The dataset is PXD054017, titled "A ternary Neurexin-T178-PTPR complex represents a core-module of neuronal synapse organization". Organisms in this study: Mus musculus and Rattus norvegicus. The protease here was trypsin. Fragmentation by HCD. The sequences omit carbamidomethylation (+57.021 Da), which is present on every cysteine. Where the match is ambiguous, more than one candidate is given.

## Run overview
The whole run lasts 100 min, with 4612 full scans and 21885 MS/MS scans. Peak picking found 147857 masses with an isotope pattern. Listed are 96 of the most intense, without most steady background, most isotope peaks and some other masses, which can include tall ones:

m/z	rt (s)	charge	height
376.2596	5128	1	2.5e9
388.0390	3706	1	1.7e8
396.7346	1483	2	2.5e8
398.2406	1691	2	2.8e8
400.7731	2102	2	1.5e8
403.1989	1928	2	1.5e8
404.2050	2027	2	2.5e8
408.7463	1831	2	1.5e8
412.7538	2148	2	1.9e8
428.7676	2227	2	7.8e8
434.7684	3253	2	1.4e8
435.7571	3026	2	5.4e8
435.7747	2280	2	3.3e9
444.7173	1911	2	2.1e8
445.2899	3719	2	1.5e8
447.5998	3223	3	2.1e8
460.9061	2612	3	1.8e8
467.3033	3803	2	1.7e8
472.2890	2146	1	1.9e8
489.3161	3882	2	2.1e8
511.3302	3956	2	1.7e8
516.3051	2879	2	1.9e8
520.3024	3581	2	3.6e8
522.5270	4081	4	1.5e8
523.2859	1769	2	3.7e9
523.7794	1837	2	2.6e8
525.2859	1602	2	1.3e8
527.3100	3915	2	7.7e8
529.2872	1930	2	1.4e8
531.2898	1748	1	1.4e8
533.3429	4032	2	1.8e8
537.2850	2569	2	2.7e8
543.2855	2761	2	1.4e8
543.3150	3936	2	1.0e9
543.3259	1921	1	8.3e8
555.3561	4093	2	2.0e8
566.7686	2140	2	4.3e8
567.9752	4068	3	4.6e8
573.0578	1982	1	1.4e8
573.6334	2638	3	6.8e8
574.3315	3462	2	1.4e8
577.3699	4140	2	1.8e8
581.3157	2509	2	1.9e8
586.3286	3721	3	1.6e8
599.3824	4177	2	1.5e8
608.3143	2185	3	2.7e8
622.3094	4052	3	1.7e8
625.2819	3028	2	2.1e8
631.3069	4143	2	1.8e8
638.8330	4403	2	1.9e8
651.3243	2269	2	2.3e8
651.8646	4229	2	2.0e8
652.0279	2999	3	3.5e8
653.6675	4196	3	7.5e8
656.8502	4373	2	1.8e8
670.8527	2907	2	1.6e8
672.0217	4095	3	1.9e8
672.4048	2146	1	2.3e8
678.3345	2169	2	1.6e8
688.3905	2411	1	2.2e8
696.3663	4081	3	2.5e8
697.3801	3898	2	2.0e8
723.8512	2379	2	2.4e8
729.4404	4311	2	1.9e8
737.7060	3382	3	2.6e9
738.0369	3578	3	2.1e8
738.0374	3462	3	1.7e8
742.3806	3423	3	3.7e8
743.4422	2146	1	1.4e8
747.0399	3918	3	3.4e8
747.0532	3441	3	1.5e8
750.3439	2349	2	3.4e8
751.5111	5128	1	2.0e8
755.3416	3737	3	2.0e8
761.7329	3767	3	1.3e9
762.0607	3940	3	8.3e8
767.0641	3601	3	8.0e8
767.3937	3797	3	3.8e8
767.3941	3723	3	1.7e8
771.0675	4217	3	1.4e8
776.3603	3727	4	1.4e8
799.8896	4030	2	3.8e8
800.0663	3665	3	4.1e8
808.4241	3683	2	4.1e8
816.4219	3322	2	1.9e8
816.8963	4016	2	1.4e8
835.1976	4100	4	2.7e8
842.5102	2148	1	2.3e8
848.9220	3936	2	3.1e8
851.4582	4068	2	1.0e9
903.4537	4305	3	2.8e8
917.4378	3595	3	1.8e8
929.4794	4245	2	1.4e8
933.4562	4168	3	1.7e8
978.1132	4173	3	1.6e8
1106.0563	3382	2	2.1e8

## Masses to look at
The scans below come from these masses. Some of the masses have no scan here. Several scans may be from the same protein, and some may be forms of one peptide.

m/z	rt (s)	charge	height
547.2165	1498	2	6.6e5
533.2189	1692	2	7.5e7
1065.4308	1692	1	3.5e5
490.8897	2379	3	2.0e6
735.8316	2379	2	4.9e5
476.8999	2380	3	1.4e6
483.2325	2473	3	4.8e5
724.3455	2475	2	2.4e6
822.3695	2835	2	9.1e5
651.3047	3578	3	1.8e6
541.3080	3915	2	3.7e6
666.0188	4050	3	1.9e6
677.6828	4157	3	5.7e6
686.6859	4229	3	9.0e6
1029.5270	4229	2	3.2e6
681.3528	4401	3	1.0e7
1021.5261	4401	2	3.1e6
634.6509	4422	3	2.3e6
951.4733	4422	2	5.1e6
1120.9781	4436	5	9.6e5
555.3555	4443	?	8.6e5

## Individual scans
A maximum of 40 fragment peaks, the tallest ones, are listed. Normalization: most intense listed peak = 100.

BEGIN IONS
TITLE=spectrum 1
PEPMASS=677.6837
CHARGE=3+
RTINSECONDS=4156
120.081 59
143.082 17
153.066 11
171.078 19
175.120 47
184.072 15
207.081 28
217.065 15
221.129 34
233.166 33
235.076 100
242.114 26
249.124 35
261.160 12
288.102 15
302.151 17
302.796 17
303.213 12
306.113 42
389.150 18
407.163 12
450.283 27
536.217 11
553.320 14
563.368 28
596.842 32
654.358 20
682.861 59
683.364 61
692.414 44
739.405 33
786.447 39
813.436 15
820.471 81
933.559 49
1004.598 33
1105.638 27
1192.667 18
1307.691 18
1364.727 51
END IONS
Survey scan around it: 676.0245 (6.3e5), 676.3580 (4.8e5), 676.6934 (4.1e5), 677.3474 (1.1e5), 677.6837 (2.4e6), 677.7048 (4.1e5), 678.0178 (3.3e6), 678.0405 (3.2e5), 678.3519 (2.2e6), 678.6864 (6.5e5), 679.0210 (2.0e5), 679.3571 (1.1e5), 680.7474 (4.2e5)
Leading candidate: M[Oxidation]SATFIGN[Deamidated]STAIQELFKR
Assignment confidence: 99%
Source protein: Tubulin beta-2B chain (Tubb2b, Q9CWF2, Mus musculus) (or a close relative)
Fragment assignments: b2 (235.076), y6 (820.471), y12²⁺+i (683.364), imm. F (120.081), y12²⁺ (682.861), y12 (1364.727), y7 (933.559), y1 (175.120), y5 (692.414), b3 (306.113), internal TF (249.124), internal TF-CO (221.129), y8 (1004.598), internal FI-CO (233.166), y13²⁺ (739.405), y10²⁺ (596.842), a2 (207.081), y4 (563.368), y3 (450.283), y9 (1105.638), b3-CH4SO (242.114), y11²⁺ (654.358), b2-CH4SO (171.078), y11 (1307.691), y10 (1192.667), b4-H2O (389.150), b3-H2O (288.102), b2-H2O (217.065), y9²⁺ (553.320), y2 (303.213), internal FI (261.160), b4 (407.163), b5-H2O (536.217)

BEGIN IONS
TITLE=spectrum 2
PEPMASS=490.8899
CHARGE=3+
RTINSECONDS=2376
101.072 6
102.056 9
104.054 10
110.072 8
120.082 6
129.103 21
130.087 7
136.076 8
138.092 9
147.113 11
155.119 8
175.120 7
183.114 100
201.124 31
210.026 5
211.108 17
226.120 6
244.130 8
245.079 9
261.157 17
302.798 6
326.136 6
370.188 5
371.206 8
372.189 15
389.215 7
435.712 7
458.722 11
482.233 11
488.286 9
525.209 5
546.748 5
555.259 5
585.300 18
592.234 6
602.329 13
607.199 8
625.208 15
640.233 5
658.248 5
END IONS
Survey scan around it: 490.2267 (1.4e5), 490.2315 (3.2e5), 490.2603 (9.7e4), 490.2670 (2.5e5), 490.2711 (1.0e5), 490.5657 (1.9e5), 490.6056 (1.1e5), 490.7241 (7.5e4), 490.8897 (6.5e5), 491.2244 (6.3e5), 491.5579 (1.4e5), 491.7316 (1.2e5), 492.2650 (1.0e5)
Leading candidate: EVDEQMLNVQNK with an aluminium ion in place of three protons (+23.958 Da); the site is not settled
Assignment confidence: 90%
Source protein: Tubulin beta-2B chain (Tubb2b, Q9CWF2, Mus musculus) (or a close relative)
Fragment assignments: a2 (201.124), y1-H2O (129.103), y5-NH3 (585.300), b2-H2O (211.108), y2 (261.157), y3-NH3 (372.189), b5 (625.208), y5 (602.329), y1 (147.113), imm. M (104.054), y4 (488.286), a1 (102.056), y3-H2O (371.206), b5-H2O (607.199), y2-NH3 (244.130), y1-NH3 (130.087), y3 (389.215), imm. Q (101.072)

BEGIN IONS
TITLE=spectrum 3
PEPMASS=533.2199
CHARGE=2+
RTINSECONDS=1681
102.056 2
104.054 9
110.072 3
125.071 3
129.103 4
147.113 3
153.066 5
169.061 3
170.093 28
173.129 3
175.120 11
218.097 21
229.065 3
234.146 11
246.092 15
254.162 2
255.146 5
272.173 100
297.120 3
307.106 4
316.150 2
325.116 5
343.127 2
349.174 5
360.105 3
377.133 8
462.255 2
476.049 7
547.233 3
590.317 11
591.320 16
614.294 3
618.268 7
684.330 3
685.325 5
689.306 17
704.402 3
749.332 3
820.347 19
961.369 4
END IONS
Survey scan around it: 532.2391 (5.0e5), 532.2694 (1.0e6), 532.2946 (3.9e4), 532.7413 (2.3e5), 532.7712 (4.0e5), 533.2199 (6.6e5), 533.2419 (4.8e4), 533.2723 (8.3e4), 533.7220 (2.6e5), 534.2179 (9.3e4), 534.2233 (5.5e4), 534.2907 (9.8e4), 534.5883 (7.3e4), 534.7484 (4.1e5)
Leading candidate: NMMAACDPR
Assignment confidence: 99%
Source protein: Tubulin beta-2B chain (Tubb2b, Q9CWF2, Mus musculus) (or a close relative)
Fragment assignments: y2 (272.173), a2 (218.097), y7 (820.347), y6 (689.306), b2 (246.092), y1 (175.120), imm. M (104.054), b3 (377.133), y5 (618.268), y2-NH3 (255.146), b3-NH3 (360.105), b2-NH3 (229.065), y4 (547.233), y2-H2O (254.162)

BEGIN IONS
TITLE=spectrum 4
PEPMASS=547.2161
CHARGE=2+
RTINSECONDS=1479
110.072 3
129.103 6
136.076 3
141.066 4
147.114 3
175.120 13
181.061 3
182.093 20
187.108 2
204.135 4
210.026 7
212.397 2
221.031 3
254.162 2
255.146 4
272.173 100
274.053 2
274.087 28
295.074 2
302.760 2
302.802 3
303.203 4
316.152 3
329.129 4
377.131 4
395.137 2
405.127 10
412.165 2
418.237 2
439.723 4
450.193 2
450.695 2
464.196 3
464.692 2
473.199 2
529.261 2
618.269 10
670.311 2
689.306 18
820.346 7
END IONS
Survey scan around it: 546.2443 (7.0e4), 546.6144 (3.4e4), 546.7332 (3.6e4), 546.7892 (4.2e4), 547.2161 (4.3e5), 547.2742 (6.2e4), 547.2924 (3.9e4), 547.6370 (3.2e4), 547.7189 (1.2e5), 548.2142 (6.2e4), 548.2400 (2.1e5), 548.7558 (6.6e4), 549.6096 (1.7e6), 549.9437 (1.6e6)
Against scan 3, this peptide measures about 27.99 Da heavier. Shared peaks include that scan's y1, y2, y5, y6 and y7. Shifted by that mass: that scan's b2 to 274.087, b3 to 405.127.
Leading candidate: [Formyl]-NMMAACDPR
Assignment confidence: 90%
Source protein: Tubulin beta-2B chain (Tubb2b, Q9CWF2, Mus musculus) (or a close relative)
Fragment assignments: y2 (272.173), b2 (274.087), y6 (689.306), y1 (175.120), y5 (618.269), b3 (405.127), y7 (820.346), a3 (377.131), y2-NH3 (255.146), y2-H2O (254.162)

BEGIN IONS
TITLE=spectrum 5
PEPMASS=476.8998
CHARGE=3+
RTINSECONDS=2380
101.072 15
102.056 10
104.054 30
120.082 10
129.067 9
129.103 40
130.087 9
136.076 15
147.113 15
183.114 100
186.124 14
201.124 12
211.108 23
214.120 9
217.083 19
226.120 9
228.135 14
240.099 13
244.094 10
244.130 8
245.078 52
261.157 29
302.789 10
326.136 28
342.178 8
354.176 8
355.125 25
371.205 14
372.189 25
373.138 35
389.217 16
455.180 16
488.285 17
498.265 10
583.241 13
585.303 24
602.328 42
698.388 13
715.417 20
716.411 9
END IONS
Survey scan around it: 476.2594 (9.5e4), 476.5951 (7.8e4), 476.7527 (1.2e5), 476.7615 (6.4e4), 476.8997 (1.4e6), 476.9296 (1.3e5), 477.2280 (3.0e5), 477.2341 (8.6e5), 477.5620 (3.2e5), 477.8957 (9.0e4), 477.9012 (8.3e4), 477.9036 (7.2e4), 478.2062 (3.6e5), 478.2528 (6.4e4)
Relative to scan 2, the neutral mass is about 41.97 Da lighter. Shared peaks include that scan's y1, y2, y3, y4 and y5. Moved by the same mass: that scan's b5 to 583.241.
Leading candidate: [Glu->pyro-Glu]-EVDEQMLNVQNK
Assignment confidence: 75%
Other contenders: something unlisted - 25%
Source protein: Tubulin beta-2B chain (Tubb2b, Q9CWF2, Mus musculus) (or a close relative), if the peptide is right
Fragment assignments: a2 (183.114), internal DE (245.078), y5 (602.328), y1-H2O (129.103), internal DEQ (373.138), imm. M (104.054), y2 (261.157), b3 (326.136), y3-NH3 (372.189), internal DEQ-H2O (355.125), y5-NH3 (585.303), b2 (211.108), y6 (715.417), internal DE-CO (217.083), y4 (488.285), y3 (389.217), b4 (455.180), y1 (147.113), imm. Q (101.072), internal LN (228.135), internal NV-CO (186.124), y3-H2O (371.205), b5 (583.241), y6-NH3 (698.388), imm. E (102.056), y1-NH3 (130.087), internal NV (214.120), y2-NH3 (244.130), internal NVQ (342.178)

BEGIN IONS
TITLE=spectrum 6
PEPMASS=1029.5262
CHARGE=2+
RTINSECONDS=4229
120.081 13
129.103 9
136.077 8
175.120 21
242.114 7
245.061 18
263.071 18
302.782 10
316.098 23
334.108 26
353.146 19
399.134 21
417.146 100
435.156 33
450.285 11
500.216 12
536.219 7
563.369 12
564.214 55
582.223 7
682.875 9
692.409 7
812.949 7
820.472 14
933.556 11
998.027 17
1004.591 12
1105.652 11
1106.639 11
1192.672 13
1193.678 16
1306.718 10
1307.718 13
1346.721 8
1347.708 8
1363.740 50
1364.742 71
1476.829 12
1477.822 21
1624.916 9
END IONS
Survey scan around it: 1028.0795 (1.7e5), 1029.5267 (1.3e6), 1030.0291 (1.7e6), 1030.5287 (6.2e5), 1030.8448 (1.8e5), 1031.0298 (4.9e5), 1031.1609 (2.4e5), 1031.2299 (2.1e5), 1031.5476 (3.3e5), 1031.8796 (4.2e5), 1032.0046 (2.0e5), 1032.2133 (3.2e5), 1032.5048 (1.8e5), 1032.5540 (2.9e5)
Against scan 1, this peptide measures about 27.01 Da heavier. Shared peaks include scan 1's y3, y4, y5, y6, y7, y8, y9 and y10.
Leading candidate: [Formyl]-M[Oxidation]SATFIGNSTAIQELFKR
Assignment confidence: 90%
Source protein: Tubulin beta-2B chain (Tubb2b, Q9CWF2, Mus musculus) (or a close relative)
Fragment assignments: b4-H2O (417.146), y12+i (1364.742), b5-H2O (564.214), y12 (1363.740), b4 (435.156), b3 (334.108), b3-H2O (316.098), y13+i (1477.822), y1 (175.120), b2-H2O (245.061), b2 (263.071), y10+i (1193.678), y6 (820.472), y10 (1192.672), imm. F (120.081), y11+i (1307.718), y13 (1476.829), y4 (563.369), y8 (1004.591), y7 (933.556), y9 (1105.652), y3 (450.285), y11 (1306.718), y12-NH3 (1346.721), b5 (582.223), y5 (692.409)

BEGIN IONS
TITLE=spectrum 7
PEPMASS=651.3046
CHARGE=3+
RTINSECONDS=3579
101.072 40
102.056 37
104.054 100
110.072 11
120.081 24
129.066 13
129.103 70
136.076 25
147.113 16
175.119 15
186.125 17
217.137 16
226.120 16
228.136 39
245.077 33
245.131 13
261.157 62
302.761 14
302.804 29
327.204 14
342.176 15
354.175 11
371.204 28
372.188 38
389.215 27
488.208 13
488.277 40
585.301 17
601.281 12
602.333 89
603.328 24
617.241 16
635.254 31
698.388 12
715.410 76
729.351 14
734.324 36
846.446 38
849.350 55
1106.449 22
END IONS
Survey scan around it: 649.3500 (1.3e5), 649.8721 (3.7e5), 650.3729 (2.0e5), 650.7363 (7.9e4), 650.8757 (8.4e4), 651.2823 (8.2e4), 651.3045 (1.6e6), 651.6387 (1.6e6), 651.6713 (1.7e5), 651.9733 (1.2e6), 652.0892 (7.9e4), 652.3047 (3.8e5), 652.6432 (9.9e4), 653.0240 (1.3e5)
Against scan 2, the neutral mass is about 481.24 Da heavier. Recurring here: that scan's y1, y2, y3, y4 and y5. Moved by the same mass: that scan's b5 to 1106.449 (b9 here).
Leading candidate: [Formyl]-MSMKEVDEQMLNVQNK
Assignment confidence: 75%
Other contenders: something unlisted - 25%
Source protein: Tubulin beta-2B chain (Tubb2b, Q9CWF2, Mus musculus) (or a close relative), if the peptide is right
Fragment assignments: imm. M (104.054), y5 (602.333), y6 (715.410), y1-H2O (129.103), y2 (261.157), b7 (849.350), y4 (488.277), imm. Q (101.072), internal LN (228.136), y7 (846.446), y3-NH3 (372.188), imm. E (102.056), b6 (734.324), internal DE (245.077), b5 (635.254), y3-H2O (371.204), y3 (389.215), b9 (1106.449), y5-NH3 (585.301), y1 (147.113), b5-H2O (617.241), internal ML-CO (217.137), internal NVQ (342.176), internal LNV (327.204), internal ML (245.131), b4-H2O (488.208), y10-NH3²⁺ (601.281), y6-NH3 (698.388)

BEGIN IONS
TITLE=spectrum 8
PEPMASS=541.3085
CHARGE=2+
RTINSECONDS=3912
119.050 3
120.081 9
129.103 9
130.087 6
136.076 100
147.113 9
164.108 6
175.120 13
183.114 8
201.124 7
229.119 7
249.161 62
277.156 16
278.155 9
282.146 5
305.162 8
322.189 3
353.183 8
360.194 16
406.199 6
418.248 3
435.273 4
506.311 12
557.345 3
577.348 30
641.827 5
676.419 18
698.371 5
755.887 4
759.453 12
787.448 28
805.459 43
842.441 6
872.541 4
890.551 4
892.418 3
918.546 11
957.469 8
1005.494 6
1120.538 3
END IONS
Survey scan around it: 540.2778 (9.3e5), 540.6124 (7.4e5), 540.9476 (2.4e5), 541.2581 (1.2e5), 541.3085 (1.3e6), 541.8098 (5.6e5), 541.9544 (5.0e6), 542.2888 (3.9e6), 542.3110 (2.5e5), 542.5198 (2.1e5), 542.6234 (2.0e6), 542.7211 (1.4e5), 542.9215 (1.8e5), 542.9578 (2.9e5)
Leading candidate: YLT[Formyl]VAAIFR
Assignment confidence: 90%
Source protein: Tubulin beta-2B chain (Tubb2b, Q9CWF2, Mus musculus) (or a close relative)
Fragment assignments: imm. Y (136.076), a2 (249.161), y7 (805.459), y5 (577.348), y7-H2O (787.448), y6 (676.419), b2 (277.156), y1 (175.120), y4 (506.311), y8 (918.546), imm. F (120.081), y2-NH3 (305.162), internal T[Formyl]V-CO (201.124), internal T[Formyl]V (229.119), b3 (406.199), y3 (435.273), y2 (322.189), y3-NH3 (418.248)

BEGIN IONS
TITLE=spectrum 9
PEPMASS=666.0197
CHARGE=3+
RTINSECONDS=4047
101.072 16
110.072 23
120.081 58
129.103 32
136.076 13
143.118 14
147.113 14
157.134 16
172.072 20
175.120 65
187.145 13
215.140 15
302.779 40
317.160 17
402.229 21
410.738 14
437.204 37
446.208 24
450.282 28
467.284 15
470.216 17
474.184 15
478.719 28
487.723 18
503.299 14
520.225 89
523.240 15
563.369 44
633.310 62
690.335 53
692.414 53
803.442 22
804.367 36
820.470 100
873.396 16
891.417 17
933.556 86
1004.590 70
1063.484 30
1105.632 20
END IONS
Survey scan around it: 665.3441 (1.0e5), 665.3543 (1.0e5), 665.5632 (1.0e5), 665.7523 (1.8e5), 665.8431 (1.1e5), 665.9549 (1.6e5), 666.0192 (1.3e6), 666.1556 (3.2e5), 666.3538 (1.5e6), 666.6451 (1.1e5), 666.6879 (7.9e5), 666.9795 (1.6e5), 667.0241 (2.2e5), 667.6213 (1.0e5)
Leading candidate: MSATFIGNS[Dehydrated]TAIQELFKR
Assignment confidence: 45%
Other contenders: MSAT[Dehydrated]FIGNSTAIQELFKR - 20%; MS[Dehydrated]ATFIGNSTAIQELFKR - 15%; something unlisted - 20%
The fragments leave the site open.
Source protein: Tubulin beta-2B chain (Tubb2b, Q9CWF2, Mus musculus) (or a close relative), if the peptide is right
Fragment assignments (first sequence): y6 (820.470), b5-H2O (520.225), y7 (933.556), y8 (1004.590), y1 (175.120), b6-H2O (633.310), imm. F (120.081), b7-H2O (690.335), y5 (692.414), y4 (563.369), b8-H2O (804.367), b11 (1063.484), y3 (450.282), y14²⁺ (803.442), y6-NH3²⁺ (402.229), y9 (1105.632), internal GN (172.072), b9 (891.417), b9-H2O (873.396), imm. Q (101.072), y7²⁺ (467.284), y6²⁺ (410.738)

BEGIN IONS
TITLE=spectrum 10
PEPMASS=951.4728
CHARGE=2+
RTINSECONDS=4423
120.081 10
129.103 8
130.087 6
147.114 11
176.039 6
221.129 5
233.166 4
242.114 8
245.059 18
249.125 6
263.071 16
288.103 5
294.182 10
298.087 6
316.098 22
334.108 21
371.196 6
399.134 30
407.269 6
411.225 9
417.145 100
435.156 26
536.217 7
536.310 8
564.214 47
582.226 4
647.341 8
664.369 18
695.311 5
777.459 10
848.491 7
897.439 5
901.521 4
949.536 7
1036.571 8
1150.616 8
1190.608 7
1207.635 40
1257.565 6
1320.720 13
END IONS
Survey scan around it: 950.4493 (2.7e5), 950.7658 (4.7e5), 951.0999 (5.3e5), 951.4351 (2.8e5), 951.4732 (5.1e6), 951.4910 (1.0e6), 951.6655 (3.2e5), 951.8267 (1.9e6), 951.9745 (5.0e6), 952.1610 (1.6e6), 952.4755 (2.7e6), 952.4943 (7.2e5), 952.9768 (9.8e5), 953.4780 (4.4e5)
Against scan 6, the neutral mass is about 156.11 Da lighter. Recurring here: scan 6's b2, b3, b4 and b5. Moved by the same mass: that scan's y3 to 294.182 (y2 here), y4 to 407.269 (y3 here), y5 to 536.310 (y4 here), y6 to 664.369 (y5 here), y7 to 777.459 (y6 here).
Leading candidate: [Formyl]-M[Oxidation]SATFIGNSTAIQELFK
Assignment confidence: 90%
Source protein: Tubulin beta-2B chain (Tubb2b, Q9CWF2, Mus musculus) (or a close relative)
Fragment assignments: b4-H2O (417.145), b5-H2O (564.214), y11 (1207.635), b4 (435.156), b3-H2O (316.098), b3 (334.108), y5 (664.369), b2-H2O (245.059), b2 (263.071), y12 (1320.720), y1 (147.114), imm. F (120.081), y6 (777.459), y2 (294.182), y9 (1036.571), y5-NH3 (647.341), y4 (536.310), y1-H2O (129.103), y10 (1150.616), y7 (848.491), y11-NH3 (1190.608), y8 (949.536), y1-NH3 (130.087), internal IQE (371.196), internal TF (249.125), y3 (407.269), b1 (176.039), b6 (695.311), internal TF-CO (221.129), b5 (582.226)

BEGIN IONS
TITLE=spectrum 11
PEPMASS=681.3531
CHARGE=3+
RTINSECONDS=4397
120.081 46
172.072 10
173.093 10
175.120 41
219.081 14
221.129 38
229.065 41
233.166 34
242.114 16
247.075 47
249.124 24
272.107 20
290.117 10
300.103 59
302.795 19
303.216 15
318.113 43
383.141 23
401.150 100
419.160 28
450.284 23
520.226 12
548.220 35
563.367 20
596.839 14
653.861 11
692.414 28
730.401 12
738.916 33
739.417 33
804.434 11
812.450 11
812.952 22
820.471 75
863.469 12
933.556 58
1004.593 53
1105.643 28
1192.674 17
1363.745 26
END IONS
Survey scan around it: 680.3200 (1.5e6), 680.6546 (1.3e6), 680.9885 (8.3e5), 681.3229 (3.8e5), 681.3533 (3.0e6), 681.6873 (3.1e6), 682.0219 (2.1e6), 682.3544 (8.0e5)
Relative to scan 6, this peptide measures about 16.00 Da lighter. The peaks in common include scan 6's y4, y5, y6, y7, y8, y9, y10 and y12. Shifted by that mass: that scan's b2 to 247.075, b3 to 318.113, b4 to 419.160.
Leading candidate: [Formyl]-MSATFIGNSTAIQELFKR
Assignment confidence: 90%
Source protein: Tubulin beta-2B chain (Tubb2b, Q9CWF2, Mus musculus) (or a close relative)
Fragment assignments: b4-H2O (401.150), y6 (820.471), b3-H2O (300.103), y7 (933.556), y8 (1004.593), b2 (247.075), imm. F (120.081), b3 (318.113), b2-H2O (229.065), y1 (175.120), internal TF-CO (221.129), b5-H2O (548.220), y13²⁺+i (739.417), y13²⁺ (738.916), b4 (419.160), y5 (692.414), y9 (1105.643), y12 (1363.745), internal TF (249.124), y3 (450.284), y14²⁺+i (812.952), y4 (563.367), y10 (1192.674), y2 (303.216), y10²⁺ (596.839), a2 (219.081), y13-NH3²⁺ (730.401), y14²⁺ (812.450), y11²⁺ (653.861), a3 (290.117), internal GN (172.072), internal AT (173.093)

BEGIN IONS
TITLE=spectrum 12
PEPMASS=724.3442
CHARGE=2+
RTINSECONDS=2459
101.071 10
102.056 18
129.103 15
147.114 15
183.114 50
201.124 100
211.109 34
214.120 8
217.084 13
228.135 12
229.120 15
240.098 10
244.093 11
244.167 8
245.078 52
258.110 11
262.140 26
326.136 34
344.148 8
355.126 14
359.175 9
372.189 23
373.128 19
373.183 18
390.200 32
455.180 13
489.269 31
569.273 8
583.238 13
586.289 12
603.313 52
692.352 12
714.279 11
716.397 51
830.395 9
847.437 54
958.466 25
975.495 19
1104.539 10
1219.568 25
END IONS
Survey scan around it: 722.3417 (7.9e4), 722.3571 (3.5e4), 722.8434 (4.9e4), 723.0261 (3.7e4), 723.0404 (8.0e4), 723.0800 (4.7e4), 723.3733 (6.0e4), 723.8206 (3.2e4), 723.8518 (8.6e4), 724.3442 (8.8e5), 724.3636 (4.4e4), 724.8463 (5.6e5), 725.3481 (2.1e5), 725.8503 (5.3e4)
Leading candidate: EVDEQMLNVQN[Deamidated]K
Assignment confidence: 98%
Source protein: Tubulin beta-2B chain (Tubb2b, Q9CWF2, Mus musculus) (or a close relative)
Fragment assignments: a2 (201.124), y7 (847.437), internal DE (245.078), y5 (603.313), y6 (716.397), b3-H2O (326.136), b2-H2O (211.109), y3 (390.200), y4 (489.269), y2 (262.140), y10 (1219.568), y8-NH3 (958.466), y3-H2O (372.189), y8 (975.495), a1 (102.056), y1 (147.114), b2 (229.120), y1-H2O (129.103), b4-H2O (455.180), internal DE-CO (217.084), b5-H2O (583.238), internal LN (228.135), y5-NH3 (586.289), internal QN[Deamidated] (244.093), internal EQ (258.110), b6-H2O (714.279), imm. Q (101.071), internal EQ-H2O (240.098), y9 (1104.539), internal MLN (359.175), internal NV (214.120), b3 (344.148)

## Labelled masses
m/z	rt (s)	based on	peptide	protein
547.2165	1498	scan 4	[Formyl]-NMMAACDPR	Tubb2b (or a close relative)
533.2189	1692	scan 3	NMMAACDPR	Tubb2b (or a close relative)
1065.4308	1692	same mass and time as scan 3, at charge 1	NMMAACDPR	Tubb2b (or a close relative)
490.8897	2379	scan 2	EVDEQMLNVQNK and an aluminium ion in place of three protons (+23.958 Da), position not fixed by the fragments	Tubb2b (or a close relative)
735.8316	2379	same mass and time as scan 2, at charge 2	EVDEQMLNVQNK plus an aluminium ion in place of three protons (+23.958 Da), site not determined	Tubb2b (or a close relative)
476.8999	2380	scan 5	[Glu->pyro-Glu]-EVDEQMLNVQNK (uncertain)	Tubb2b (or a close relative), if the peptide is right
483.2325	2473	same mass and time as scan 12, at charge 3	EVDEQMLNVQN[Deamidated]K	Tubb2b (or a close relative)
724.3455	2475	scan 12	EVDEQMLNVQN[Deamidated]K	Tubb2b (or a close relative)
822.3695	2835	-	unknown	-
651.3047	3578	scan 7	[Formyl]-MSMKEVDEQMLNVQNK (uncertain)	Tubb2b (or a close relative), if the peptide is right
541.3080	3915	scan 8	YLT[Formyl]VAAIFR	Tubb2b (or a close relative)
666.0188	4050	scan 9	MSATFIGNS[Dehydrated]TAIQELFKR (only a guess)	Tubb2b (or a close relative), if the peptide is right
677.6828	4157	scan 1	M[Oxidation]SATFIGN[Deamidated]STAIQELFKR	Tubb2b (or a close relative)
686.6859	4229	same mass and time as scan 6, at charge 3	[Formyl]-M[Oxidation]SATFIGNSTAIQELFKR	Tubb2b (or a close relative)
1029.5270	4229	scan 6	[Formyl]-M[Oxidation]SATFIGNSTAIQELFKR	Tubb2b (or a close relative)
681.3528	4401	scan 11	[Formyl]-MSATFIGNSTAIQELFKR	Tubb2b (or a close relative)
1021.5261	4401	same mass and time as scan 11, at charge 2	[Formyl]-MSATFIGNSTAIQELFKR	Tubb2b (or a close relative)
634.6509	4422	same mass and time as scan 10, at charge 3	[Formyl]-M[Oxidation]SATFIGNSTAIQELFK	Tubb2b (or a close relative)
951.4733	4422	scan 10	[Formyl]-M[Oxidation]SATFIGNSTAIQELFK	Tubb2b (or a close relative)
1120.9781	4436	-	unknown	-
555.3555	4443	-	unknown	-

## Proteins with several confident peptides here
- Scans 1, 2, 3, 4, 6, 8, 10, 11 and 12: 5 peptides of Tubulin beta-2B chain (Tubb2b, Q9CWF2, Mus musculus). These scans cover residues 298-306, 310-318, 325-336 and 363-380 of its 445 residues. Each could also come from a close relative. Scans 5, 7 and 9 may belong here too.